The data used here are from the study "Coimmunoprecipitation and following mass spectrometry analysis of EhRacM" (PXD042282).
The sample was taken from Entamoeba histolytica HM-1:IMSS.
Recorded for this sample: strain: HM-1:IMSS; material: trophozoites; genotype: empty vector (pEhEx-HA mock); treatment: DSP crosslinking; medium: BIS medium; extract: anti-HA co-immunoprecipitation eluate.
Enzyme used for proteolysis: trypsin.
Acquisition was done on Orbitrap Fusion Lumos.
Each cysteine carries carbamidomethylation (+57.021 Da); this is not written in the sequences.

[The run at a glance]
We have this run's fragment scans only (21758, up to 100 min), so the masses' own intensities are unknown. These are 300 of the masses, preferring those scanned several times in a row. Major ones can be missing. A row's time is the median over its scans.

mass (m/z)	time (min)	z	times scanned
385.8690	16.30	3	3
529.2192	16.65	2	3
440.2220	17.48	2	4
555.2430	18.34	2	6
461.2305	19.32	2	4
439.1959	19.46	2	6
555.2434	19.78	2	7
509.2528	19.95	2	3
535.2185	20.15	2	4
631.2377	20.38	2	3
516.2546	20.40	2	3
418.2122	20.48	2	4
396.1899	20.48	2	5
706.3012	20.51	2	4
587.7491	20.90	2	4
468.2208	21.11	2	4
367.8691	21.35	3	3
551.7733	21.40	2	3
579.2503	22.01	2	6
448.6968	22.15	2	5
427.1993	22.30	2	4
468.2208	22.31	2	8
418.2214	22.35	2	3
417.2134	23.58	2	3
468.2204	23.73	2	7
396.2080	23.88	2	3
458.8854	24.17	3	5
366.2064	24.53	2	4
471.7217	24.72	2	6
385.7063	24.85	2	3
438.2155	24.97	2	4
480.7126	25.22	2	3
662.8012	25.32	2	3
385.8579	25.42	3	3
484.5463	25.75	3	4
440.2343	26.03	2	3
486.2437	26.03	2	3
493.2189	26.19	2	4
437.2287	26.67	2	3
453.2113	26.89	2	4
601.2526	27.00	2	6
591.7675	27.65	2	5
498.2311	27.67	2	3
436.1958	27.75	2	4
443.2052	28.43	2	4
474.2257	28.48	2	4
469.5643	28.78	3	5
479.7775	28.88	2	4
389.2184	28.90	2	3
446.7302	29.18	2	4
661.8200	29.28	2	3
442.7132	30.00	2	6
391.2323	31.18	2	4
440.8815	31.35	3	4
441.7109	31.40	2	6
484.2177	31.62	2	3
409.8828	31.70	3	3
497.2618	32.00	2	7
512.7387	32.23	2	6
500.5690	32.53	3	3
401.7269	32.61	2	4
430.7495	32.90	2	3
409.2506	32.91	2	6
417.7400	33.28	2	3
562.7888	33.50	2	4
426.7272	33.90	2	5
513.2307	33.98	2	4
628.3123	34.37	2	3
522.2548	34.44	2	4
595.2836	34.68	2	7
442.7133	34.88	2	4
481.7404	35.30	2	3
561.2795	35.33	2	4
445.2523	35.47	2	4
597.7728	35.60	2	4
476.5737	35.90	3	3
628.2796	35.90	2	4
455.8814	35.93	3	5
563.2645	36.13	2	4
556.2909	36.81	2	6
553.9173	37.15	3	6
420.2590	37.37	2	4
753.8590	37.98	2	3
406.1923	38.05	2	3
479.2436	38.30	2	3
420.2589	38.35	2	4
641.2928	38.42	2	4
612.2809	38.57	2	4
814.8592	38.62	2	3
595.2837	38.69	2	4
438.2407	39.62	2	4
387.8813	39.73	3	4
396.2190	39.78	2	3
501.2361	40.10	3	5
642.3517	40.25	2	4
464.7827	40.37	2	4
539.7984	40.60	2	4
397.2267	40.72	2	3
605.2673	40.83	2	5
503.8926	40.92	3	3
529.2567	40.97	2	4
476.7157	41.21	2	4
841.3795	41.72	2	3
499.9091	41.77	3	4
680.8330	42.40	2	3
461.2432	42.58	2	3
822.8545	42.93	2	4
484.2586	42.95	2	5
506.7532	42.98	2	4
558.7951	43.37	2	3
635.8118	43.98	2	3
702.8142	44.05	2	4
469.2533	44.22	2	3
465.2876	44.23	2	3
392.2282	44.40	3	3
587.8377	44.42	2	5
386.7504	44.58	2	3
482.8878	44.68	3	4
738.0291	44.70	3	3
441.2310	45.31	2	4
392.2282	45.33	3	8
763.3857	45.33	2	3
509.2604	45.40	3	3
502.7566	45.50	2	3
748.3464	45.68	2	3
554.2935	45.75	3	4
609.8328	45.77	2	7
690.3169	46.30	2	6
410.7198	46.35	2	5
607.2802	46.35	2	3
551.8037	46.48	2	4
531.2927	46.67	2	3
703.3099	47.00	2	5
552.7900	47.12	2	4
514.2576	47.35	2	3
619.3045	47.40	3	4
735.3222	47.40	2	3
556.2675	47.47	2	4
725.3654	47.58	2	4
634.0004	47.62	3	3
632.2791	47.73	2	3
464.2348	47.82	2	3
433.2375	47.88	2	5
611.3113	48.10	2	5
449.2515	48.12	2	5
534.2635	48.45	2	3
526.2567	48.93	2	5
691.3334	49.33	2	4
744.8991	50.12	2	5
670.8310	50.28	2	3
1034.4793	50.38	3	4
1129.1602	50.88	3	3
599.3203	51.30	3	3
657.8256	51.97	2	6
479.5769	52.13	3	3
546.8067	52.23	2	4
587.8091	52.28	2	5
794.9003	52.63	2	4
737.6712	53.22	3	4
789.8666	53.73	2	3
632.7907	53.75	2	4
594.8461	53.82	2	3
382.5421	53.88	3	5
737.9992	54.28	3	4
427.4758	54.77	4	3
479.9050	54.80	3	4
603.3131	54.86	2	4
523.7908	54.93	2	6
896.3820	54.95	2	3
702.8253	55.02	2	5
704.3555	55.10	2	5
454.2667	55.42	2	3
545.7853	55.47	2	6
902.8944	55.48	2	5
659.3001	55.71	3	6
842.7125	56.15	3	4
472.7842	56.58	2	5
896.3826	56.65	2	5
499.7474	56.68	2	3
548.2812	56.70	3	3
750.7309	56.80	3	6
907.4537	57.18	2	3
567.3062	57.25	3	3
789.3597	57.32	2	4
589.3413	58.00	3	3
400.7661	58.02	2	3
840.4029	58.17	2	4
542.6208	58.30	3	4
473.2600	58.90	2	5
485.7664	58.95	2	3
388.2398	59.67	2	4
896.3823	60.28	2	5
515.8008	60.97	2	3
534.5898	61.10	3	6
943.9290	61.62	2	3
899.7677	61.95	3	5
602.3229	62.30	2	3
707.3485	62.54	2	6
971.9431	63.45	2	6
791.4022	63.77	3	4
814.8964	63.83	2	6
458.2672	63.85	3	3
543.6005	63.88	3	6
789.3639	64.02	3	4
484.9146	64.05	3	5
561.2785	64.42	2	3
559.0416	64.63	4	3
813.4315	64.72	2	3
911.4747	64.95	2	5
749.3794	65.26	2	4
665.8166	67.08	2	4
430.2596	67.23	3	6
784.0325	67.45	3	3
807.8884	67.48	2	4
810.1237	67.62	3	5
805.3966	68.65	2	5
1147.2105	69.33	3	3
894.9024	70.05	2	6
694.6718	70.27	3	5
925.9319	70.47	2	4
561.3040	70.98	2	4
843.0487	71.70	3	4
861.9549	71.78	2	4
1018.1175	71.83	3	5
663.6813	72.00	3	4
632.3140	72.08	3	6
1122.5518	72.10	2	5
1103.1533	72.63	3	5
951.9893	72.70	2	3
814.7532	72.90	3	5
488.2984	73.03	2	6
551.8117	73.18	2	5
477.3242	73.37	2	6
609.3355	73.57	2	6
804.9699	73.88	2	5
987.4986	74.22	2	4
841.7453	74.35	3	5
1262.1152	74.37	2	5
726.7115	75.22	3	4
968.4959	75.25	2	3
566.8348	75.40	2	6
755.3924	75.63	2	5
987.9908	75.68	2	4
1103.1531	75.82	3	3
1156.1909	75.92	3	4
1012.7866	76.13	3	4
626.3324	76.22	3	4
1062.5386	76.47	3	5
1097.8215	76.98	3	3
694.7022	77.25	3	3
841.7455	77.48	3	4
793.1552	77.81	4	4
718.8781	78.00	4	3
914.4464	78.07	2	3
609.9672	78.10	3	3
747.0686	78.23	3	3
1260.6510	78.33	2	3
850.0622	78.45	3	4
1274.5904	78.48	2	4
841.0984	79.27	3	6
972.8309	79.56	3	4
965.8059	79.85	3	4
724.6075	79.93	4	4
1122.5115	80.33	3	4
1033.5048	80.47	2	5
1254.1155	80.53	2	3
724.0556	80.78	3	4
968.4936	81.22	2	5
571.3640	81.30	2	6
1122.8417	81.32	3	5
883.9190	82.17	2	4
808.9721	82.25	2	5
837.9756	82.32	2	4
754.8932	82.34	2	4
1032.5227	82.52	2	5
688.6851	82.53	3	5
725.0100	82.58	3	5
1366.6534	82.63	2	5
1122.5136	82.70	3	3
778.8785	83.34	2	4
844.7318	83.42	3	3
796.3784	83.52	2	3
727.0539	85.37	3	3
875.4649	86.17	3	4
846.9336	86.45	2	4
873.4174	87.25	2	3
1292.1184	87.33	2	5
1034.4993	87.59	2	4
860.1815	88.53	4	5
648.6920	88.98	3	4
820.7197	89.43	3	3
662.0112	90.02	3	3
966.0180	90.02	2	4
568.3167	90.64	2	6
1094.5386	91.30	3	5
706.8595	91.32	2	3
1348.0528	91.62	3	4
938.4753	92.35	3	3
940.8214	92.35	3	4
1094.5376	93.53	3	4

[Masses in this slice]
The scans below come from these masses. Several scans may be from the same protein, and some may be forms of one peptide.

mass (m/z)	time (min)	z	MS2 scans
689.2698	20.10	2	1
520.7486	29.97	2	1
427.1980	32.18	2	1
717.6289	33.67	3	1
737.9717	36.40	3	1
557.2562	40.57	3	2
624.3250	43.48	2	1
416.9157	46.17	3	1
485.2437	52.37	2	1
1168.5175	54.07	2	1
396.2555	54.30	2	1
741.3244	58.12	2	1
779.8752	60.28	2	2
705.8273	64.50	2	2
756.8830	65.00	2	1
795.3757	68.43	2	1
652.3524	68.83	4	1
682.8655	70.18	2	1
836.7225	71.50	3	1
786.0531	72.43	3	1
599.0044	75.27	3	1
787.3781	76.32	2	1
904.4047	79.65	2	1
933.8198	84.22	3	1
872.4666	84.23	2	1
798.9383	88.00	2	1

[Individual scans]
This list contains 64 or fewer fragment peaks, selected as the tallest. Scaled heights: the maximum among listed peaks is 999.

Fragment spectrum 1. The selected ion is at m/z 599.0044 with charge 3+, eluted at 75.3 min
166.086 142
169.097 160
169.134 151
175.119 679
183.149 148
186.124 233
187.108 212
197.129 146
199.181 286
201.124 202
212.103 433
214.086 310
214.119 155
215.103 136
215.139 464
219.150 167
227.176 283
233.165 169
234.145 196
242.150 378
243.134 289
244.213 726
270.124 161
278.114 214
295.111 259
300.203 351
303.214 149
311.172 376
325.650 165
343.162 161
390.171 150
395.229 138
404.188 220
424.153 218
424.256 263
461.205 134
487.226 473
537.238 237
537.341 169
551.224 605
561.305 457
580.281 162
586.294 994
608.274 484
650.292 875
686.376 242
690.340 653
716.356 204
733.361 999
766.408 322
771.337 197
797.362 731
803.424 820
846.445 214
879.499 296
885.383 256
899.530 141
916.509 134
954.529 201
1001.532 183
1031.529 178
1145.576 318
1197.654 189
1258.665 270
Peptide: IPNVLLNDILEEEKR, probability 99%
Identified fragments: 175.119 is y1 | 303.214 is y2 | 561.305 is y4 | 690.340 is y5 | 803.424 is y6 | 916.509 is y7 | 1031.529 is y8 | 1145.576 is y9 | 1258.665 is y10 | 686.376 is y11 2+ | 424.256 is b4 | 537.341 is b5 | 879.499 is b8 | 183.149 is a2 | 311.172 is int PNV | 343.162 is int LND
Likely interfering peptide: FM(ox)ELAYNLFVM(ox)NDR, 3+, precursor 598.95. Ions: 295.111 is b2 | 404.188 is y3 | 424.153 is b3 | 537.238 is b4 | 551.224 is y4 | 608.274 is b5 | 650.292 is y5 | 771.337 is b6 | 797.362 is y6 | 885.383 is b7

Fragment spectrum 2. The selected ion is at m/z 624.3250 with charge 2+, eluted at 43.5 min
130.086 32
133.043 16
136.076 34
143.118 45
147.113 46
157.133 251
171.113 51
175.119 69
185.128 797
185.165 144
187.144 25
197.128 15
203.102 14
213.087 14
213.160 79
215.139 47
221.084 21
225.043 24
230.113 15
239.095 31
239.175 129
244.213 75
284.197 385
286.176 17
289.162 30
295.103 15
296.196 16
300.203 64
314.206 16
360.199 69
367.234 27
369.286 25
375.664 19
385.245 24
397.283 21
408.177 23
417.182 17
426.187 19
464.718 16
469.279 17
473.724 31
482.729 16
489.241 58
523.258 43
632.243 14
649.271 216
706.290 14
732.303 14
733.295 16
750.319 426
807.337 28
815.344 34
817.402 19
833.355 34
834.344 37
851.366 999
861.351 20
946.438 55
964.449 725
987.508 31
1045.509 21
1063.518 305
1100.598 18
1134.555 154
Peptide: IAVLTTCEANR, probability 99%
Identified fragments: 175.119 is y1 | 289.162 is y2 | 360.199 is y3 | 489.241 is y4 | 649.271 is y5 | 750.319 is y6 | 375.664 is y6 2+ | 851.366 is y7 | 426.187 is y7 2+ | 964.449 is y8 | 482.729 is y8 2+ | 1063.518 is y9 | 1134.555 is y10 | 185.128 is b2 | 284.197 is b3 | 397.283 is b4 | 632.243 is y5-NH3 | 732.303 is y6-H2O | 733.295 is y6-NH3 | 833.355 is y7-H2O | 834.344 is y7-NH3 | 417.182 is y7-H2O 2+ | 946.438 is y8-H2O | 473.724 is y8-H2O 2+ | 1045.509 is y9-H2O | 523.258 is y9-H2O 2+ | 157.133 is a2 | 369.286 is a4 | 143.118 is int AV-CO | 171.113 is int AV | 185.165 is int VL-CO | 187.144 is int LT-CO | 197.128 is int LT-H2O | 203.102 is int TT | 213.160 is int VL | 215.139 is int LT | 296.196 is int VLT-H2O | 314.206 is int VLT | 385.245 is int AVLT | 133.043 is imm(C(cam))

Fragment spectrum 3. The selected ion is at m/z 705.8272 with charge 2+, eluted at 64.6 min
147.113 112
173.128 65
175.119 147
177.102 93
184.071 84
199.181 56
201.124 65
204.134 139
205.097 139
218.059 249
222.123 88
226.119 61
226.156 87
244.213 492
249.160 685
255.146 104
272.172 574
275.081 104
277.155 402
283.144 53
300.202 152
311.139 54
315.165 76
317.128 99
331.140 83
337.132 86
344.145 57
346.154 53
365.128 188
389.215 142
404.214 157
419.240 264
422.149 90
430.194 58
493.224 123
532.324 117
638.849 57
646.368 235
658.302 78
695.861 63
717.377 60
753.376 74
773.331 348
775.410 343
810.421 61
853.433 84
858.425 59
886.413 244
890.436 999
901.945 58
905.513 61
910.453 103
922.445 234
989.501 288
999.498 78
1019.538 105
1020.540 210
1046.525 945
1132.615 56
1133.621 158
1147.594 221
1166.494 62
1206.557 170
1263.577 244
Peptide: FGCGVDENLFPR, probability 99%
Identified fragments: 175.119 is y1 | 272.172 is y2 | 419.240 is y3 | 532.324 is y4 | 646.368 is y5 | 775.410 is y6 | 890.436 is y7 | 989.501 is y8 | 1046.525 is y9 | 1206.557 is y10 | 1263.577 is y11 | 205.097 is b2 | 365.128 is b3 | 422.149 is b4 | 255.146 is y2-NH3 | 177.102 is a2 | 337.132 is a3 | 218.059 is int GC | 275.081 is int GCG | 317.128 is int CGV | 344.145 is int VDE

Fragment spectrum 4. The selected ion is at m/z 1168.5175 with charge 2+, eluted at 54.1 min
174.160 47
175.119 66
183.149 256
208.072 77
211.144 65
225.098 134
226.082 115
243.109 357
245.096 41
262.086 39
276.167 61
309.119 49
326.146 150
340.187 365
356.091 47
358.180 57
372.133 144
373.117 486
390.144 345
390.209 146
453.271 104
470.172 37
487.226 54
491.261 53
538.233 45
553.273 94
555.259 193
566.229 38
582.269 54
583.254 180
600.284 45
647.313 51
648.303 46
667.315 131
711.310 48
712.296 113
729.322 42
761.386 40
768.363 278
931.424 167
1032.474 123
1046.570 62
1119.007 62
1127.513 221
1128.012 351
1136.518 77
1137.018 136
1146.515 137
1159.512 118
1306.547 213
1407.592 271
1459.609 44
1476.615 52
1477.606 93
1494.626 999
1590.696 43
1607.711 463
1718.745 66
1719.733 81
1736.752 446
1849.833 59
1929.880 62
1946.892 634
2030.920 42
Peptide: QNM(ox)PIEISTCNTYTNYNTR, probability 99%
Identified fragments: 175.119 is y1 | 276.167 is y2 | 390.209 is y3 | 553.273 is y4 | 667.315 is y5 | 768.363 is y6 | 931.424 is y7 | 1032.474 is y8 | 1146.515 is y9 | 1306.547 is y10 | 1407.592 is y11 | 1494.626 is y12 | 1607.711 is y13 | 1736.752 is y14 | 1849.833 is y15 | 1946.892 is y16 | 243.109 is b2 | 390.144 is b3 | 600.284 is b5 | 729.322 is b6 | 1476.615 is y12-H2O | 1477.606 is y12-NH3 | 1590.696 is y13-NH3 | 1718.745 is y14-H2O | 1719.733 is y14-NH3 | 1929.880 is y16-NH3 | 225.098 is b2-H2O | 226.082 is b2-NH3 | 326.146 is b3-CH4SO | 372.133 is b3-H2O | 373.117 is b3-NH3 | 470.172 is b4-NH3 | 582.269 is b5-H2O | 583.254 is b5-NH3 | 711.310 is b6-H2O | 712.296 is b6-NH3 | 1136.518 is p-CH4SO 2+ | 1159.512 is p-H2O 2+ | 183.149 is int PI-CO | 211.144 is int PI | 245.096 is int M(ox)P | 262.086 is int NM(ox) | 340.187 is int PIE | 358.180 is int M(ox)PI | 453.271 is int PIEI | 1137.018 is p-CH4SO 2+ isotope

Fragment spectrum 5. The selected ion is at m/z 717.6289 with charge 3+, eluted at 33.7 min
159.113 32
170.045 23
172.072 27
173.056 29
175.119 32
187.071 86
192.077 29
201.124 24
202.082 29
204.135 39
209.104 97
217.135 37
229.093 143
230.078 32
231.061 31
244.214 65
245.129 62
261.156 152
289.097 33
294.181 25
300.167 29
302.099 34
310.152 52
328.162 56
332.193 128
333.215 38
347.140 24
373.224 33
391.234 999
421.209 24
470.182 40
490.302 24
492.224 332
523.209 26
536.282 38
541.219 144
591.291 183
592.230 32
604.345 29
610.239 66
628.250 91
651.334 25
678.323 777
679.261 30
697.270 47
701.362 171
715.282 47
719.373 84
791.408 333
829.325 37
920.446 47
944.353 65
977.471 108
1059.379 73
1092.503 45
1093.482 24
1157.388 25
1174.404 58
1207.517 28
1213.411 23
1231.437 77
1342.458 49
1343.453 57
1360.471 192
Peptide: AHTCASSNDDDGEISVCAGGK, probability 99%
Identified fragments: 204.135 is y2 | 261.156 is y3 | 332.193 is y4 | 492.224 is y5 | 591.291 is y6 | 678.323 is y7 | 791.408 is y8 | 920.446 is y9 | 977.471 is y10 | 1092.503 is y11 | 1207.517 is y12 | 209.104 is b2 | 310.152 is b3 | 470.182 is b4 | 541.219 is b5 | 628.250 is b6 | 715.282 is b7 | 829.325 is b8 | 944.353 is b9 | 1059.379 is b10 | 1174.404 is b11 | 1231.437 is b12 | 1360.471 is b13 | 523.209 is b5-H2O | 610.239 is b6-H2O | 697.270 is b7-H2O | 1157.388 is b11-NH3 | 1213.411 is b12-H2O | 1342.458 is b13-H2O | 1343.453 is b13-NH3 | 173.056 is int DG | 187.071 is int GE | 201.124 is int IS | 202.082 is int SN | 230.078 is int ND | 231.061 is int DD | 289.097 is int CAG | 302.099 is int DGE | 347.140 is int SVC

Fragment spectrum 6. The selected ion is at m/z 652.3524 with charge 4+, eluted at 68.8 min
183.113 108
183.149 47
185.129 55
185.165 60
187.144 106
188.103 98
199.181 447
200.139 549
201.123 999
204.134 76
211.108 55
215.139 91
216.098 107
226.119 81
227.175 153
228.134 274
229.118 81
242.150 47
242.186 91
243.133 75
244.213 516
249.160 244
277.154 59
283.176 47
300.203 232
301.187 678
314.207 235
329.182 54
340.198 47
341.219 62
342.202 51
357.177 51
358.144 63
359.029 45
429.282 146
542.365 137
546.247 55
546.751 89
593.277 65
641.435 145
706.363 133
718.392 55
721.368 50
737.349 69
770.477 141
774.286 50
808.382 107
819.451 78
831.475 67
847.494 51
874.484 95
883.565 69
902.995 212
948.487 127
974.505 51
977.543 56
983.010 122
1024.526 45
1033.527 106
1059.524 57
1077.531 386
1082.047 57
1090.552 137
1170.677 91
Peptide: TVIINTCGPETHIDTALEVLKPGK, probability 99%
Identified fragments: 204.134 is y2 | 301.187 is y3 | 429.282 is y4 | 542.365 is y5 | 641.435 is y6 | 770.477 is y7 | 883.565 is y8 | 1170.677 is y11 | 874.484 is y16 2+ | 902.995 is y17 2+ | 983.010 is y18 2+ | 1033.527 is y19 2+ | 1090.552 is y20 2+ | 201.123 is b2 | 314.207 is b3 | 283.176 is y3-H2O | 974.505 is y18-NH3 2+ | 1024.526 is y19-H2O 2+ | 1082.047 is y20-NH3 2+ | 183.113 is b2-H2O | 185.129 is int AL | 188.103 is int NT-CO | 199.181 is int II-CO | 215.139 is int LE-CO | 216.098 is int NT | 227.175 is int II | 229.118 is int ID | 242.186 is int LK | 243.133 is int LE | 329.182 is int INT | 341.219 is int IIN | 342.202 is int LEV
Likely interfering peptide: NIEEIIEESTK, 2+, precursor 652.83. Ions: 228.134 is b2 | 357.177 is b3 | 593.277 is y5 | 706.363 is y6 | 819.451 is y7 | 948.487 is y8 | 1077.531 is y9

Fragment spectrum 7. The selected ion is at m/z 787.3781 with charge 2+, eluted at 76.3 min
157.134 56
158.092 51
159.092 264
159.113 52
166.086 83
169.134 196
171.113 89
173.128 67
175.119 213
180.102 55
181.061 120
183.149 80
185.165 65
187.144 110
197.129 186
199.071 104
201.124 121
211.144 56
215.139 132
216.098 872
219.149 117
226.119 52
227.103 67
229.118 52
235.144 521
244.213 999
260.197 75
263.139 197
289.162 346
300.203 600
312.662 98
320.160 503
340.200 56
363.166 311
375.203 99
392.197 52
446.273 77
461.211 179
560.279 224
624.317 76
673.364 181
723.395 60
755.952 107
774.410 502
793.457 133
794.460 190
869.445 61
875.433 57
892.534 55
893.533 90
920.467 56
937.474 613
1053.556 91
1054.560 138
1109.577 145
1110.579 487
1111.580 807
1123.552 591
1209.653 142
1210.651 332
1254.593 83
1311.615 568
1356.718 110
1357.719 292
Peptide: YVGMWYTIVGDGGR, probability 99%
Identified fragments: 175.119 is y1 | 289.162 is y3 | 461.211 is y5 | 560.279 is y6 | 673.364 is y7 | 774.410 is y8 | 937.474 is y9 | 1123.552 is y10 | 1254.593 is y11 | 1311.615 is y12 | 263.139 is b2 | 320.160 is b3 | 158.092 is y1-NH3 | 235.144 is a2 | 159.092 is imm(W)
Likely interfering peptide: SQFVGCVSFLGLTR, 2+, precursor 785.91. Ions: 216.098 is b2 | 363.166 is b3 | 446.273 is y4 | 793.457 is y7 | 1109.577 is y10

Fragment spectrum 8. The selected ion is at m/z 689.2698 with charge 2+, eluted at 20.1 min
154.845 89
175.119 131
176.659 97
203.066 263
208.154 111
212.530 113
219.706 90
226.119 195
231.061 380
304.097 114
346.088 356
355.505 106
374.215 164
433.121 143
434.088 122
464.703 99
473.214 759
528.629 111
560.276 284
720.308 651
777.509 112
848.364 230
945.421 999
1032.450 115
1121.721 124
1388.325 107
Peptide: DDDSPQCGEQAR, probability 99%
Identified fragments: 175.119 is y1 | 374.215 is y3 | 560.276 is y5 | 720.308 is y6 | 848.364 is y7 | 945.421 is y8 | 473.214 is y8 2+ | 1032.450 is y9 | 231.061 is b2 | 346.088 is b3 | 433.121 is b4 | 464.703 is y8-NH3 2+ | 203.066 is a2 | 226.119 is int PQ

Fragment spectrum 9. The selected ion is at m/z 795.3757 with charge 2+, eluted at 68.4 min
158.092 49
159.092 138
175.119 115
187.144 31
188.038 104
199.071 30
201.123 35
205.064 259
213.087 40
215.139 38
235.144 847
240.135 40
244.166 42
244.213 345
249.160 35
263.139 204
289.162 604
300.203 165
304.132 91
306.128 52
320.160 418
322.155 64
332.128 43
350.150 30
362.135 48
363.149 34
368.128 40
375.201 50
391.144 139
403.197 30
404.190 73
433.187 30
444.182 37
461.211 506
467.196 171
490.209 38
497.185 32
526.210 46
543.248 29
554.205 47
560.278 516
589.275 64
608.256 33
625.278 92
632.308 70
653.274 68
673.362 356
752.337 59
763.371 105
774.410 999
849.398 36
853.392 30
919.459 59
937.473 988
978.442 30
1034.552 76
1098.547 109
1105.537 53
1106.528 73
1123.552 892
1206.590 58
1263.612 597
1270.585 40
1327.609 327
Compared with scan 7, the neutral mass is about 16.00 Da heavier. Recurring here: scan 7's y1, y3, y5, y6, y7, y8, y9 and y10. Moved by the same mass: scan 7's y11 to 1270.585, y12 to 1327.609.
Peptide: YVGM(ox)WYTIVGDGGR, probability 99%
Identified fragments: 175.119 is y1 | 289.162 is y3 | 404.190 is y4 | 461.211 is y5 | 560.278 is y6 | 673.362 is y7 | 774.410 is y8 | 937.473 is y9 | 1123.552 is y10 | 1270.585 is y11 | 1327.609 is y12 | 263.139 is b2 | 320.160 is b3 | 467.196 is b4 | 653.274 is b5 | 158.092 is y1-NH3 | 444.182 is y5-NH3 | 543.248 is y6-NH3 | 919.459 is y9-H2O | 1105.537 is y10-H2O | 1106.528 is y10-NH3 | 1206.590 is y11-CH4SO | 1263.612 is y12-CH4SO | 403.197 is b4-CH4SO | 589.275 is b5-CH4SO | 752.337 is b6-CH4SO | 853.392 is b7-CH4SO | 235.144 is a2 | 625.278 is a5 | 763.371 is p-CH4SO 2+ | 187.144 is int TI-CO | 205.064 is int GM(ox) | 215.139 is int TI | 304.132 is int VGM(ox) | 322.155 is int WY-CO | 350.150 is int WY | 391.144 is int GM(ox)W | 490.209 is int VGM(ox)W | 497.185 is int M(ox)WY | 554.205 is int GM(ox)WY | 159.092 is imm(W)

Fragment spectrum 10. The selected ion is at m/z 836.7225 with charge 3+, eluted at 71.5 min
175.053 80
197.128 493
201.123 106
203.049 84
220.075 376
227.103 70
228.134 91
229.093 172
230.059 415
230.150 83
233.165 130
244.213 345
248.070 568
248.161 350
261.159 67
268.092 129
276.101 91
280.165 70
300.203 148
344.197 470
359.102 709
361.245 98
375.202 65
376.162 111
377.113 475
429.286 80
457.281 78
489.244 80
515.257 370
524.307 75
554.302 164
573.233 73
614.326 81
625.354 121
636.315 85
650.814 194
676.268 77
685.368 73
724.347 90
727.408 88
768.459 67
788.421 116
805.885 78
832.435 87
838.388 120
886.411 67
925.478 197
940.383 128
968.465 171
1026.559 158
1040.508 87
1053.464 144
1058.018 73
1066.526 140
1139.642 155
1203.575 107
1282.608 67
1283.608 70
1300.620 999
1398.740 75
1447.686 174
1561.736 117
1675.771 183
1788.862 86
Peptide: CSEPVFINNFPYDHYTYITK, probability 99%
Identified fragments: 248.161 is y2 | 361.245 is y3 | 524.307 is y4 | 625.354 is y5 | 788.421 is y6 | 925.478 is y7 | 1040.508 is y8 | 1203.575 is y9 | 1300.620 is y10 | 650.814 is y10 2+ | 1447.686 is y11 | 724.347 is y11 2+ | 1561.736 is y12 | 1675.771 is y13 | 838.388 is y13 2+ | 1788.862 is y14 | 968.465 is y15 2+ | 1066.526 is y17 2+ | 248.070 is b2 | 377.113 is b3 | 573.233 is b5 | 230.150 is y2-H2O | 1282.608 is y10-H2O | 1283.608 is y10-NH3 | 886.411 is y14-NH3 2+ | 1058.018 is y17-NH3 2+ | 230.059 is b2-H2O | 359.102 is b3-H2O | 220.075 is a2 | 197.128 is int PV | 227.103 is int EP | 228.134 is int IN | 229.093 is int NN | 233.165 is int FI-CO | 261.159 is int FI | 344.197 is int PVF | 375.202 is int FIN | 376.162 is int NNF | 457.281 is int PVFI | 489.244 is int FINN | 676.268 is int PYDHY | 685.368 is int PVFINN

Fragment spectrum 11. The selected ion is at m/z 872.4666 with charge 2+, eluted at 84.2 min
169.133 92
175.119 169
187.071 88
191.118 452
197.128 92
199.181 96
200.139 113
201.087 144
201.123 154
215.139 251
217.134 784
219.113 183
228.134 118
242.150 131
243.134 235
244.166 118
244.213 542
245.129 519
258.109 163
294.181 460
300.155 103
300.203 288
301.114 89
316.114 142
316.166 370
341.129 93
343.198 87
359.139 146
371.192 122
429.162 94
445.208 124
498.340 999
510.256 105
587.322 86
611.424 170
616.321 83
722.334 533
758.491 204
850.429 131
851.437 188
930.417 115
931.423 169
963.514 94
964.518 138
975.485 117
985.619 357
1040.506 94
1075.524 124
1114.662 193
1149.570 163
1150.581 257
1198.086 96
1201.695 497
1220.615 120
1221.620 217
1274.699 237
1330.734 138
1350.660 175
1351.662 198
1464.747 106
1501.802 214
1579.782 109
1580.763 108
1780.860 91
Peptide: LEGNESELNFIPLLR, probability 99%
Identified fragments: 175.119 is y1 | 498.340 is y4 | 611.424 is y5 | 758.491 is y6 | 985.619 is y8 | 1114.662 is y9 | 1201.695 is y10 | 1330.734 is y11 | 1501.802 is y13 | 243.134 is b2 | 300.155 is b3 | 215.139 is a2 | 301.114 is int EGN

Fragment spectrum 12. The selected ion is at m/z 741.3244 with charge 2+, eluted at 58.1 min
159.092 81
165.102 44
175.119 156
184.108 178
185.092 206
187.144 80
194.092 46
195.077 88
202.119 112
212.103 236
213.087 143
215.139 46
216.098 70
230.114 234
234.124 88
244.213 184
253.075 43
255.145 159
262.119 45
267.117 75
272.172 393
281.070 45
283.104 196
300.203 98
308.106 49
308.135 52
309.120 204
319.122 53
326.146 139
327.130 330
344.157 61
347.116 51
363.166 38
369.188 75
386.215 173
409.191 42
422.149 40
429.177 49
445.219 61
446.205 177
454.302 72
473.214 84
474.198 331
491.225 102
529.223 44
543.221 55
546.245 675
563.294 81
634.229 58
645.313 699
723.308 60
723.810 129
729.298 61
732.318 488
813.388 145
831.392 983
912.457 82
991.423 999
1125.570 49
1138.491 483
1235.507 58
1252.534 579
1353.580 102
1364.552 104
Peptide: QTNFCWVCNPR, probability 99%
Identified fragments: 175.119 is y1 | 272.172 is y2 | 386.215 is y3 | 546.245 is y4 | 645.313 is y5 | 831.392 is y6 | 991.423 is y7 | 1138.491 is y8 | 1252.534 is y9 | 1353.580 is y10 | 230.114 is b2 | 344.157 is b3 | 491.225 is b4 | 255.145 is y2-NH3 | 369.188 is y3-NH3 | 529.223 is y4-NH3 | 1235.507 is y9-NH3 | 212.103 is b2-H2O | 213.087 is b2-NH3 | 326.146 is b3-H2O | 327.130 is b3-NH3 | 473.214 is b4-H2O | 474.198 is b4-NH3 | 634.229 is b5-NH3 | 202.119 is a2 | 732.318 is p-H2O 2+ | 216.098 is int TN | 234.124 is int NF-CO | 262.119 is int NF | 308.106 is int FC | 319.122 is int CW-CO | 347.116 is int CW | 363.166 is int TNF | 422.149 is int NFC | 159.092 is imm(W)

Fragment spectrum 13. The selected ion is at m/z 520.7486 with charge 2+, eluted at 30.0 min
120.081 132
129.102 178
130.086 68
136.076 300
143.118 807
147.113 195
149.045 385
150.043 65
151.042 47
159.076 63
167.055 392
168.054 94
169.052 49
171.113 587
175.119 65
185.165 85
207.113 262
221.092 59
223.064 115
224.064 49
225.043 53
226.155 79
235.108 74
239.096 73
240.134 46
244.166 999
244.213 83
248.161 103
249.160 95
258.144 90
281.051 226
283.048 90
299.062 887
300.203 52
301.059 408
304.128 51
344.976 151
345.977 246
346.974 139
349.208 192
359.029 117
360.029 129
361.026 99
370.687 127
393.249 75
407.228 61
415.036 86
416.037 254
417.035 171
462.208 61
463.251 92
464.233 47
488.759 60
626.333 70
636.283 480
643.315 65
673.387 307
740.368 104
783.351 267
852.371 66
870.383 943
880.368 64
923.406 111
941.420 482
Peptide: VASFDGDTTK, probability 99%
Identified fragments: 147.113 is y1 | 248.161 is y2 | 349.208 is y3 | 464.233 is y4 | 636.283 is y6 | 783.351 is y7 | 870.383 is y8 | 941.420 is y9 | 171.113 is b2 | 258.144 is b3 | 129.102 is y1-H2O | 130.086 is y1-NH3 | 852.371 is y8-H2O | 923.406 is y9-H2O | 462.208 is y9-H2O 2+ | 240.134 is b3-H2O | 143.118 is a2 | 120.081 is imm(F)

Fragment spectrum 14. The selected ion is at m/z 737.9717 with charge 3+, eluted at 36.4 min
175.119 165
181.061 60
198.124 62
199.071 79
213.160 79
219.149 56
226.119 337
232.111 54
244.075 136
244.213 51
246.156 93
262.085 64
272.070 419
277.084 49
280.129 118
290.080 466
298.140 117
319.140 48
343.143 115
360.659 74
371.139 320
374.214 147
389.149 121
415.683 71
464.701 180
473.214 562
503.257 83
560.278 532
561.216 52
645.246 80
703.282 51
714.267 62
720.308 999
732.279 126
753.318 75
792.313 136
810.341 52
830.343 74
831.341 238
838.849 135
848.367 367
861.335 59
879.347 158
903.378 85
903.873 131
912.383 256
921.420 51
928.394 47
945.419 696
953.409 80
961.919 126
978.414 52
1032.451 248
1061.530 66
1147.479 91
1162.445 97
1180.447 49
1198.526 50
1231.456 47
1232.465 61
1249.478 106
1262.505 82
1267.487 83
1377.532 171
Compared with scan 8, this peptide measures about 834.37 Da heavier. Recurring here: that scan's y1, y3, y5, y6, y7, y8, y8 2+ and y9. Shifted by that mass: that scan's b3 to 1180.447 (b10 here), b4 to 1267.487 (b11 here).
Peptide: ECVFGNKDDDSPQCGEQAR, probability 99%
Identified fragments: 175.119 is y1 | 246.156 is y2 | 374.214 is y3 | 503.257 is y4 | 560.278 is y5 | 720.308 is y6 | 360.659 is y6 2+ | 848.367 is y7 | 945.419 is y8 | 473.214 is y8 2+ | 1032.451 is y9 | 1147.479 is y10 | 1262.505 is y11 | 1377.532 is y12 | 753.318 is y13 2+ | 810.341 is y14 2+ | 838.849 is y15 2+ | 912.383 is y16 2+ | 961.919 is y17 2+ | 290.080 is b2 | 389.149 is b3 | 1180.447 is b10 | 1267.487 is b11 | 703.282 is y6-NH3 | 831.341 is y7-NH3 | 415.683 is y7-H2O 2+ | 928.394 is y8-NH3 | 464.701 is y8-NH3 2+ | 903.378 is y16-H2O 2+ | 903.873 is y16-NH3 2+ | 953.409 is y17-NH3 2+ | 272.070 is b2-H2O | 371.139 is b3-H2O | 1162.445 is b10-H2O | 1249.478 is b11-H2O | 262.085 is a2 | 198.124 is int PQ-CO | 226.119 is int PQ | 319.140 is int FGN

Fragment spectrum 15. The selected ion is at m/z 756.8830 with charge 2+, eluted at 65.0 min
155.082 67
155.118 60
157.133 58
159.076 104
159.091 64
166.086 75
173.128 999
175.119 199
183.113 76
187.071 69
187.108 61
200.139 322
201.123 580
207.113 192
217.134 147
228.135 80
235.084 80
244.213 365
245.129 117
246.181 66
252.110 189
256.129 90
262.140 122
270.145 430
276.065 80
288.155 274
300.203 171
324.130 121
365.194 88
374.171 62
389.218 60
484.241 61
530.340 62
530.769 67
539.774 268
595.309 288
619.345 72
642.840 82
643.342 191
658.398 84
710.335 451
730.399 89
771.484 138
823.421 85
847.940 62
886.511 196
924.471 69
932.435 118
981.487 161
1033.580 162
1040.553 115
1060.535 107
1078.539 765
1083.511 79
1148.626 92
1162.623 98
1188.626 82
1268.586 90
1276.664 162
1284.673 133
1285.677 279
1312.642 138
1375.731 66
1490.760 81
Peptide: TVSFPGTIN(deam)GYIDK, probability 99%
Identified fragments: 262.140 is y2 | 595.309 is y5 | 710.335 is y6 | 823.421 is y7 | 924.471 is y8 | 981.487 is y9 | 1078.539 is y10 | 539.774 is y10 2+ | 1312.642 is y12 | 201.123 is b2 | 288.155 is b3 | 1060.535 is y10-H2O | 530.769 is y10-H2O 2+ | 183.113 is b2-H2O | 270.145 is b3-H2O | 173.128 is a2 | 155.082 is int PG | 159.076 is int GT | 187.108 is int VS | 217.134 is int FP-CO | 245.129 is int FP | 256.129 is int PGT | 484.241 is int PGTIN(deam)

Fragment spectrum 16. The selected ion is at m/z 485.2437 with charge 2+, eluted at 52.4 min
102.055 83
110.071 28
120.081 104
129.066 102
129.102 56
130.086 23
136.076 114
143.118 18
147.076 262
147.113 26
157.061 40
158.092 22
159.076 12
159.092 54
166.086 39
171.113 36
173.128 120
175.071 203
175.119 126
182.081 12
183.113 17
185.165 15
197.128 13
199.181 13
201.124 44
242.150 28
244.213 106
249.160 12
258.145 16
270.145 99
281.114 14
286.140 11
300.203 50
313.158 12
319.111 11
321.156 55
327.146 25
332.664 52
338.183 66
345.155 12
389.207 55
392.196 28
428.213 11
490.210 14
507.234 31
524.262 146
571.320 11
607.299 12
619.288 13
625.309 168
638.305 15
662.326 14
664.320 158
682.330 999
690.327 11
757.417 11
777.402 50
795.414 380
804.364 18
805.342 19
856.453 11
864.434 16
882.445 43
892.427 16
Peptide: SSLGTWYR, probability 99%
Identified fragments: 175.119 is y1 | 338.183 is y2 | 524.262 is y3 | 625.309 is y4 | 313.158 is y4 2+ | 682.330 is y5 | 795.414 is y6 | 882.445 is y7 | 175.071 is b2 | 158.092 is y1-NH3 | 321.156 is y2-NH3 | 507.234 is y3-NH3 | 607.299 is y4-H2O | 664.320 is y5-H2O | 332.664 is y5-H2O 2+ | 777.402 is y6-H2O | 389.207 is y6-H2O 2+ | 864.434 is y7-H2O | 157.061 is b2-H2O | 270.145 is b3-H2O | 428.213 is b5-H2O | 147.076 is a2 | 143.118 is int LG-CO | 159.076 is int GT | 171.113 is int LG | 173.128 is int SL-CO | 183.113 is int SL-H2O | 201.124 is int SL | 258.145 is int SLG | 327.146 is int GTW-H2O | 345.155 is int GTW | 136.076 is imm(Y) | 159.092 is imm(W)

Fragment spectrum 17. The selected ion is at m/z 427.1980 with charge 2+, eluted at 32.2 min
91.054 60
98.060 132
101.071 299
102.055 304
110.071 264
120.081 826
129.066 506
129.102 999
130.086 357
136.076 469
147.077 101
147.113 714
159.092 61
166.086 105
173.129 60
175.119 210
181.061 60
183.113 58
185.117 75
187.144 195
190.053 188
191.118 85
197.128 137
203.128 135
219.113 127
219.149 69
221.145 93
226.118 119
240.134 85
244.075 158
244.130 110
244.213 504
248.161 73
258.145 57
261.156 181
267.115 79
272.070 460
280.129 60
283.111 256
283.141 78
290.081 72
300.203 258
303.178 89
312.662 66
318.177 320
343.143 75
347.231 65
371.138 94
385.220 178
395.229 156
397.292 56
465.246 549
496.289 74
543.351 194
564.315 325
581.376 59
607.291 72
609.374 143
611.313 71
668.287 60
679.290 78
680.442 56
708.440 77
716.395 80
Peptide: ECVFGNK, probability 99%
Identified fragments: 147.113 is y1 | 261.156 is y2 | 318.177 is y3 | 465.246 is y4 | 564.315 is y5 | 290.081 is b2 | 129.102 is y1-H2O | 130.086 is y1-NH3 | 244.130 is y2-NH3 | 272.070 is b2-H2O | 371.138 is b3-H2O | 102.055 is a1 | 120.081 is imm(F)

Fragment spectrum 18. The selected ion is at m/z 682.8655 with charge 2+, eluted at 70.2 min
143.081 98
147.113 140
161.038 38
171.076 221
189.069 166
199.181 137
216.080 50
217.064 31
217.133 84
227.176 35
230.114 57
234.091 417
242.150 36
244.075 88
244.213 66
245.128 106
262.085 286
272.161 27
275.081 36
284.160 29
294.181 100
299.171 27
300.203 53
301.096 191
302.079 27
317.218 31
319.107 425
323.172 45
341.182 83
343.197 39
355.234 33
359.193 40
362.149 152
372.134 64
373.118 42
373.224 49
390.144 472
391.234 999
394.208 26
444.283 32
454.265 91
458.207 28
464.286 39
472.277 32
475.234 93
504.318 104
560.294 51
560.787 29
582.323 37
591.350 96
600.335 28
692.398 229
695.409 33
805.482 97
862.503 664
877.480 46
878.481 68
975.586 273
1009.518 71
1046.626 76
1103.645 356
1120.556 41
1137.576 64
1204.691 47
Peptide: CTGAIGITSLPFK, probability 99%
Identified fragments: 147.113 is y1 | 294.181 is y2 | 391.234 is y3 | 504.318 is y4 | 591.350 is y5 | 692.398 is y6 | 805.482 is y7 | 862.503 is y8 | 975.586 is y9 | 1046.626 is y10 | 1103.645 is y11 | 1204.691 is y12 | 262.085 is b2 | 319.107 is b3 | 390.144 is b4 | 373.224 is y3-H2O | 244.075 is b2-H2O | 301.096 is b3-H2O | 372.134 is b4-H2O | 234.091 is a2 | 362.149 is a4 | 217.133 is int PF-CO | 230.114 is int TGA | 242.150 is int GAI | 245.128 is int PF | 272.161 is int GIT | 299.171 is int GAIG | 343.197 is int TGAI | 359.193 is int GITS
Likely interfering peptide: LIQMGEQVFGIK, 2+, precursor 681.88. Ions: 227.176 is b2 | 317.218 is y3 | 355.234 is b3 | 464.286 is y4 | 877.480 is y8

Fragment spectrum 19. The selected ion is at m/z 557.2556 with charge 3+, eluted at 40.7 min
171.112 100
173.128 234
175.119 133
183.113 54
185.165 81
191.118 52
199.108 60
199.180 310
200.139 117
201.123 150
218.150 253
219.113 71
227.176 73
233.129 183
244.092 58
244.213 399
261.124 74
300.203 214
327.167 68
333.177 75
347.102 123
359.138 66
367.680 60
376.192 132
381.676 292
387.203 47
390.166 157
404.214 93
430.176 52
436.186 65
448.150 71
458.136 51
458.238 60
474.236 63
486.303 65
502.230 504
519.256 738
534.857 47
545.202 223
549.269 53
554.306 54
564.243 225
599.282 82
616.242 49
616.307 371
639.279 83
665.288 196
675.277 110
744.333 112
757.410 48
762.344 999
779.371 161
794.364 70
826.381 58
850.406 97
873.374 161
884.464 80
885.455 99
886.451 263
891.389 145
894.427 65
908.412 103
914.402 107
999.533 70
Peptide: KFENPYEPTCADAK, probability 99%
Identified fragments: 218.150 is y2 | 333.177 is y3 | 404.214 is y4 | 564.243 is y5 | 665.288 is y6 | 762.344 is y7 | 381.676 is y7 2+ | 891.389 is y8 | 519.256 is b4 | 616.307 is b5 | 779.371 is b6 | 908.412 is b7 | 200.139 is y2-H2O | 201.123 is y2-NH3 | 744.333 is y7-H2O | 873.374 is y8-H2O | 387.203 is b3-H2O | 502.230 is b4-NH3 | 599.282 is b5-NH3 | 171.112 is int PT-CO | 199.108 is int PT | 233.129 is int PY-CO | 244.092 is int EN | 261.124 is int PY | 347.102 is int CAD | 359.138 is int PTC | 390.166 is int PYE | 430.176 is int PTCA | 448.150 is int TCAD | 545.202 is int PTCAD | 616.242 is int PTCADA

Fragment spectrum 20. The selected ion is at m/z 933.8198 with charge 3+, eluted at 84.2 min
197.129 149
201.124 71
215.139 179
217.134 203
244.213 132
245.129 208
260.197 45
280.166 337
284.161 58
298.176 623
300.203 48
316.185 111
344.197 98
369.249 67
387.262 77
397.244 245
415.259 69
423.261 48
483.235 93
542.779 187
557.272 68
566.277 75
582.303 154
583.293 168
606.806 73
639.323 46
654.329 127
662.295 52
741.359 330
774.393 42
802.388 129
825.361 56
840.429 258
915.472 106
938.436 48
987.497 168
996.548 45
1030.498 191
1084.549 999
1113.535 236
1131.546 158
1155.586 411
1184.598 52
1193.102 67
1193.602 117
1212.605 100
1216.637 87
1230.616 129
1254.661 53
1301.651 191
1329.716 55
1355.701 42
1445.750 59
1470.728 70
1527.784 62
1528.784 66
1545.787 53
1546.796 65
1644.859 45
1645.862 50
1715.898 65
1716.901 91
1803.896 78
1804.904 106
Peptide: ITTVPFTHVGYIDTVAPFVSACYLK, probability 99%
Identified fragments: 260.197 is y2 | 423.261 is y3 | 583.293 is y4 | 654.329 is y5 | 741.359 is y6 | 840.429 is y7 | 987.497 is y8 | 1084.549 is y9 | 542.779 is y9 2+ | 1155.586 is y10 | 1254.661 is y11 | 1355.701 is y12 | 1470.728 is y13 | 1803.896 is y16 | 1193.102 is y21 2+ | 215.139 is b2 | 316.185 is b3 | 415.259 is b4 | 996.548 is b9 | 1216.637 is b11 | 1329.716 is b12 | 1545.787 is b14 | 1644.859 is b15 | 1715.898 is b16 | 1184.598 is y21-NH3 2+ | 197.129 is b2-H2O | 298.176 is b3-H2O | 397.244 is b4-H2O | 1527.784 is b14-H2O | 387.262 is a4 | 201.124 is int TV | 217.134 is int PF-CO | 245.129 is int PF | 344.197 is int VPF | 483.235 is int PFTH | 582.303 is int PFTHV | 639.323 is int PFTHVG | 662.295 is int PFVSAC | 1193.602 is y21 2+ isotope | 1528.784 is b14-H2O isotope | 1546.796 is b14 isotope | 1645.862 is b15 isotope | 1716.901 is b16 isotope | 1804.904 is y16 isotope

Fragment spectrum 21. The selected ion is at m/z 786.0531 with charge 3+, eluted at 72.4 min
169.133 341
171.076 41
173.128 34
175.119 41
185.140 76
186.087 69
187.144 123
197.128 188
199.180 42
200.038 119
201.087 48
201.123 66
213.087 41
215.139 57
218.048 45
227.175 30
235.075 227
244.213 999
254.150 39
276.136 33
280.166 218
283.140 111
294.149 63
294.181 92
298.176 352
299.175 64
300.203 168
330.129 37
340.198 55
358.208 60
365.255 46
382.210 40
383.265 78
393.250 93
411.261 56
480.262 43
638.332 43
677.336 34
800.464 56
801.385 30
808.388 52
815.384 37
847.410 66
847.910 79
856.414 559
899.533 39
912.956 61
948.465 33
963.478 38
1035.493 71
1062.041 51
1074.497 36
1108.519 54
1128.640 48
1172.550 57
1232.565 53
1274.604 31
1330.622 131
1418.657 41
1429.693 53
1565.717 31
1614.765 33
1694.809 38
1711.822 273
Peptide: SM(ox)PVTIPGQVGTHSFYGTWFK, probability 99%
Identified fragments: 294.181 is y2 | 480.262 is y3 | 638.332 is y5 | 801.385 is y6 | 948.465 is y7 | 1035.493 is y8 | 1172.550 is y9 | 1330.622 is y11 | 1429.693 is y12 | 1614.765 is y14 | 1711.822 is y15 | 856.414 is y15 2+ | 912.956 is y16 2+ | 963.478 is y17 2+ | 235.075 is b2 | 1694.809 is y15-NH3 | 847.410 is y15-H2O 2+ | 847.910 is y15-NH3 2+ | 171.076 is b2-CH4SO | 280.166 is int PVT-H2O | 283.140 is int PGQ | 298.176 is int PVT | 382.210 is int PGQV | 411.261 is int PVTI
Likely interfering peptide: AEELTQVLIDNGIR, 2+, precursor 785.93. Ions: 175.119 is y1 | 201.087 is b2 | 330.129 is b3 | 800.464 is y7 | 899.533 is y8 | 1128.640 is y10

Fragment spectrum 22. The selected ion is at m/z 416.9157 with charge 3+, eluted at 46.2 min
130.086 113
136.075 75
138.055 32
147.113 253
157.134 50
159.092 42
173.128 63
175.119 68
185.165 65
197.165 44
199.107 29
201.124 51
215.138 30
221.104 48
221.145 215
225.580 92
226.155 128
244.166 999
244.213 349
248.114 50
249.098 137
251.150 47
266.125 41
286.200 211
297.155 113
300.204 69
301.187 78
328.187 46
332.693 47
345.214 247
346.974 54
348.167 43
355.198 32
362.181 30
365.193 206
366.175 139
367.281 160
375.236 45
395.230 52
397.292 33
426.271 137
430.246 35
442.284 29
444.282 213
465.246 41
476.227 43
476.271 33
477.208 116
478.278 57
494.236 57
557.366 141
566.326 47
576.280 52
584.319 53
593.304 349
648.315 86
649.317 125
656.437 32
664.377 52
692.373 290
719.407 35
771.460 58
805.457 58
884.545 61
Peptide: VQHIDVIVTPK, probability 99%
Identified fragments: 147.113 is y1 | 244.166 is y2 | 345.214 is y3 | 444.282 is y4 | 557.366 is y5 | 656.437 is y6 | 771.460 is y7 | 884.545 is y8 | 365.193 is b3 | 478.278 is b4 | 593.304 is b5 | 297.155 is b5 2+ | 692.373 is b6 | 805.457 is b7 | 130.086 is y1-NH3 | 226.155 is y2-H2O | 328.187 is y3-NH3 | 426.271 is y4-H2O | 566.326 is y10-H2O 2+ | 348.167 is b3-NH3 | 576.280 is b5-NH3 | 664.377 is a6 | 173.128 is int VT-CO | 199.107 is int TP | 201.124 is int VT | 251.150 is int HI | 266.125 is int QH | 366.175 is int HID | 465.246 is int HIDV | 494.236 is int QHID

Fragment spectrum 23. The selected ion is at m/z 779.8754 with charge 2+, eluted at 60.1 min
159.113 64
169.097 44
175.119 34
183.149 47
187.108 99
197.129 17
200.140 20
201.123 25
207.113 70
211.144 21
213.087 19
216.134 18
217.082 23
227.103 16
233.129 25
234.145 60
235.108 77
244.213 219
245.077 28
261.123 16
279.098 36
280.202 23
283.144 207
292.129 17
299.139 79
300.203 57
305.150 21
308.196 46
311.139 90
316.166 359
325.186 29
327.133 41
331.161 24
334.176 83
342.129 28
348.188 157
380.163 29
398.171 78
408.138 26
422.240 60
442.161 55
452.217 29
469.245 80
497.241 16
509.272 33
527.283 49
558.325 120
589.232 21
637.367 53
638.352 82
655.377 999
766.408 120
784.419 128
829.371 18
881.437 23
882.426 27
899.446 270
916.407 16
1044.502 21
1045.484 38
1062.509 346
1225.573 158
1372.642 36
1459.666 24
Peptide: VSFYYDEPPINSK, probability 99%
Identified fragments: 234.145 is y2 | 348.188 is y3 | 558.325 is y5 | 655.377 is y6 | 784.419 is y7 | 899.446 is y8 | 1062.509 is y9 | 1225.573 is y10 | 1372.642 is y11 | 1459.666 is y12 | 187.108 is b2 | 334.176 is b3 | 497.241 is b4 | 216.134 is y2-H2O | 331.161 is y3-NH3 | 637.367 is y6-H2O | 638.352 is y6-NH3 | 766.408 is y7-H2O | 881.437 is y8-H2O | 882.426 is y8-NH3 | 1044.502 is y9-H2O | 1045.484 is y9-NH3 | 169.097 is b2-H2O | 316.166 is b3-H2O | 159.113 is a2 | 469.245 is a4 | 183.149 is int PI-CO | 207.113 is int SF-CO | 211.144 is int PI | 217.082 is int DE-CO | 227.103 is int EP | 235.108 is int SF | 245.077 is int DE | 279.098 is int YD | 283.144 is int FY-CO | 299.139 is int YY-CO | 308.196 is int PPI | 311.139 is int FY | 325.186 is int PIN | 327.133 is int YY | 342.129 is int DEP | 380.163 is int SFY-H2O | 398.171 is int SFY | 408.138 is int YDE | 422.240 is int PPIN | 442.161 is int YYD | 509.272 is int PPINS | 589.232 is int FYYD

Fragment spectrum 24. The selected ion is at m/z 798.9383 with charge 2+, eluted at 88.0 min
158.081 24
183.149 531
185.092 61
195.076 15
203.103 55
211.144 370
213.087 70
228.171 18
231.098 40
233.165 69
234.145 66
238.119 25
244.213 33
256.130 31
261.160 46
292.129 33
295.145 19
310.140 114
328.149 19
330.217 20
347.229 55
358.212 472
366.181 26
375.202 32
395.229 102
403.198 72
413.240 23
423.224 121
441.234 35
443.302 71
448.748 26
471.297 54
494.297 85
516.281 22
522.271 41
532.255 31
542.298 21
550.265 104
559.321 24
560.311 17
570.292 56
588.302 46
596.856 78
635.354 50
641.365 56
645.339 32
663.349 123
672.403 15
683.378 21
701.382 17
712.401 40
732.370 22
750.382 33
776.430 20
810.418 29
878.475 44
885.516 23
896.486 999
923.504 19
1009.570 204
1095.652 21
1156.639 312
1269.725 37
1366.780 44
Peptide: ETPIFIPSAFFLSK, probability 99%
Identified fragments: 234.145 is y2 | 347.229 is y3 | 494.297 is y4 | 641.365 is y5 | 712.401 is y6 | 896.486 is y8 | 448.748 is y8 2+ | 1009.570 is y9 | 1156.639 is y10 | 1269.725 is y11 | 1366.780 is y12 | 231.098 is b2 | 328.149 is b3 | 441.234 is b4 | 588.302 is b5 | 701.382 is b6 | 878.475 is y8-H2O | 213.087 is b2-H2O | 310.140 is b3-H2O | 423.224 is b4-H2O | 570.292 is b5-H2O | 683.378 is b6-H2O | 203.103 is a2 | 413.240 is a4 | 560.311 is a5 | 183.149 is int PI-CO | 185.092 is int PS | 211.144 is int PI | 233.165 is int IF-CO | 238.119 is int PSA-H2O | 256.130 is int PSA | 261.160 is int IF | 295.145 is int FF | 358.212 is int PIF | 366.181 is int AFF | 403.198 is int PSAF | 471.297 is int PIFI | 550.265 is int PSAFF | 663.349 is int PSAFFL

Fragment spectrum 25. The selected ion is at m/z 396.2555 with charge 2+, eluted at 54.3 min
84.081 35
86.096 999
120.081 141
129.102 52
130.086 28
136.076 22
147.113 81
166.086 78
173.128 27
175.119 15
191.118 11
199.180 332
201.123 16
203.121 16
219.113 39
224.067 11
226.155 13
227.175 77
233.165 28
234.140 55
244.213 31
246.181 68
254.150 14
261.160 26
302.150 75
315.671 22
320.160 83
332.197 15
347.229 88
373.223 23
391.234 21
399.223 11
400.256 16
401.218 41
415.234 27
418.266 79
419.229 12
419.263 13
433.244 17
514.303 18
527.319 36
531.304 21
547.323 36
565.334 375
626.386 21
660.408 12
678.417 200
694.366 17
Peptide: ILFATVK, probability 99%
Identified fragments: 147.113 is y1 | 246.181 is y2 | 347.229 is y3 | 418.266 is y4 | 565.334 is y5 | 678.417 is y6 | 227.175 is b2 | 129.102 is y1-H2O | 130.086 is y1-NH3 | 400.256 is y4-H2O | 201.123 is y4-NH3 2+ | 547.323 is y5-H2O | 660.408 is y6-H2O | 199.180 is a2 | 191.118 is int FA-CO | 219.113 is int FA | 233.165 is int LF-CO | 261.160 is int LF | 302.150 is int FAT-H2O | 320.160 is int FAT | 332.197 is int LFA | 419.229 is int FATV | 433.244 is int LFAT | 84.081 is imm(K-NH3) | 86.096 is imm(L/I) | 120.081 is imm(F)

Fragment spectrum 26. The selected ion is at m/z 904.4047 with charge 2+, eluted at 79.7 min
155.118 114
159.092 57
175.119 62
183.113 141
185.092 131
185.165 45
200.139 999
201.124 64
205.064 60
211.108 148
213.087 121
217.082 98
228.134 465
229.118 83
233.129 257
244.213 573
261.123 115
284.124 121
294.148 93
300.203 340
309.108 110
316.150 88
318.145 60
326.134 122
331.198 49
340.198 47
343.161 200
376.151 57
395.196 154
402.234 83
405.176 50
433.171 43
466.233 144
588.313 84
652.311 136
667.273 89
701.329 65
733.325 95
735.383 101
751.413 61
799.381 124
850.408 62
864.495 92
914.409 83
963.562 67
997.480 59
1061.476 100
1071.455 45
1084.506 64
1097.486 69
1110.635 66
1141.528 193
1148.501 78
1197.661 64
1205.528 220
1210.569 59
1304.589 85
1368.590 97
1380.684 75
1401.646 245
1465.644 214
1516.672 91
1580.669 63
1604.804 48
Peptide: NIDPYGSFDFWATM(ox)K, probability 99%
Identified fragments: 294.148 is y2 | 395.196 is y3 | 466.233 is y4 | 652.311 is y5 | 799.381 is y6 | 914.409 is y7 | 1061.476 is y8 | 1148.501 is y9 | 1205.528 is y10 | 1368.590 is y11 | 1465.644 is y12 | 733.325 is y12 2+ | 1580.669 is y13 | 228.134 is b2 | 343.161 is b3 | 331.198 is y3-CH4SO | 402.234 is y4-CH4SO | 588.313 is y5-CH4SO | 735.383 is y6-CH4SO | 850.408 is y7-CH4SO | 997.480 is y8-CH4SO | 1084.506 is y9-CH4SO | 1141.528 is y10-CH4SO | 1304.589 is y11-CH4SO | 1401.646 is y12-CH4SO | 701.329 is y12-CH4SO 2+ | 1516.672 is y13-CH4SO | 211.108 is b2-NH3 | 326.134 is b3-NH3 | 200.139 is a2 | 185.092 is int DP-CO | 201.124 is int ID-CO | 213.087 is int DP | 229.118 is int ID | 233.129 is int PY-CO | 261.123 is int PY | 318.145 is int PYG | 376.151 is int DPY | 405.176 is int PYGS | 433.171 is int DPYG | 667.273 is int PYGSFD | 159.092 is imm(W)
Likely interfering peptide: SEVLGLIEQNSDMFVK, 2+, precursor 904.96. Ions: 217.082 is b2 | 316.150 is b3 | 1097.486 is y9 | 1210.569 is y10 | 1380.684 is y12

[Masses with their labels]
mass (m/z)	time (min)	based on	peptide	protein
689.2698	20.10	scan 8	DDDSPQCGEQAR	Uncharacterized protein (C4M1X3)
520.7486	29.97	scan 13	VASFDGDTTK	Uncharacterized protein (C4M1X3)
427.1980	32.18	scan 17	ECVFGNK	Uncharacterized protein (C4M1X3)
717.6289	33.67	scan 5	AHTCASSNDDDGEISVCAGGK	Uncharacterized protein (C4M1X3)
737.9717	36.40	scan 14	ECVFGNKDDDSPQCGEQAR	Uncharacterized protein (C4M1X3)
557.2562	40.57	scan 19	KFENPYEPTCADAK	Uncharacterized protein (C4M1X3)
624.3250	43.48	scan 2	IAVLTTCEANR	Uncharacterized protein (C4M1X3)
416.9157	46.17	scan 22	VQHIDVIVTPK	Uncharacterized protein (C4M1X3)
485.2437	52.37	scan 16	SSLGTWYR	Uncharacterized protein (C4M1X3)
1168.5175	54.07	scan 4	QNM(ox)PIEISTCNTYTNYNTR	Uncharacterized protein (C4M1X3)
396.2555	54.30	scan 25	ILFATVK	Uncharacterized protein (C4M1X3)
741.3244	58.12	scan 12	QTNFCWVCNPR	Uncharacterized protein (C4M1X3)
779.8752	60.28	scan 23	VSFYYDEPPINSK	Uncharacterized protein (C4M1X3)
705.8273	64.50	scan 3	FGCGVDENLFPR	Uncharacterized protein (C4M1X3)
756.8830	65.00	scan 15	TVSFPGTIN(deam)GYIDK	Uncharacterized protein (C4M1X3)
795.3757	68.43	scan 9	YVGM(ox)WYTIVGDGGR	Uncharacterized protein (C4M1X3)
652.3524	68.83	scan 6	TVIINTCGPETHIDTALEVLKPGK	Uncharacterized protein (C4M1X3)
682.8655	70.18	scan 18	CTGAIGITSLPFK	Uncharacterized protein (C4M1X3)
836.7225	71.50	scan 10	CSEPVFINNFPYDHYTYITK	Uncharacterized protein (C4M1X3)
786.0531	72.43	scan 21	SM(ox)PVTIPGQVGTHSFYGTWFK	Uncharacterized protein (C4M1X3)
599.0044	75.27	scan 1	IPNVLLNDILEEEKR	116 kDa U5 small nuclear ribonucleoprotein component (B1N373)
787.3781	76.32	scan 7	YVGMWYTIVGDGGR	Uncharacterized protein (C4M1X3)
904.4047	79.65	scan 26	NIDPYGSFDFWATM(ox)K	Uncharacterized protein (C4M1X3)
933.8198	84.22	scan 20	ITTVPFTHVGYIDTVAPFVSACYLK	Uncharacterized protein (C4M1X3)
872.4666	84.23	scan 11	LEGNESELNFIPLLR	116 kDa U5 small nuclear ribonucleoprotein component (B1N373)
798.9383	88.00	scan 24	ETPIFIPSAFFLSK	Uncharacterized protein (C4M1X3)

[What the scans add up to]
- Scans 1 and 11: 2 peptides of 116 kDa U5 small nuclear ribonucleoprotein component (EHI_021380, B1N373). These scans cover residues 398-412 and 731-745 of its 954 residues.
- Scans 2, 3, 4, 5, 6, 7, 8, 9, 10, 12, 13, 14, 15, 16, 17, 18, 19, 20, 21, 22, 23, 24, 25 and 26: 23 peptides of Uncharacterized protein (EHI_164800, C4M1X3). These scans cover residues 37-69, 79-129, 163-211, 304-316, 336-349, 489-499, 542-548, 553-567, 581-605, 627-650, 656-674, 705-737, 751-758 and 853-866 of its 904 residues.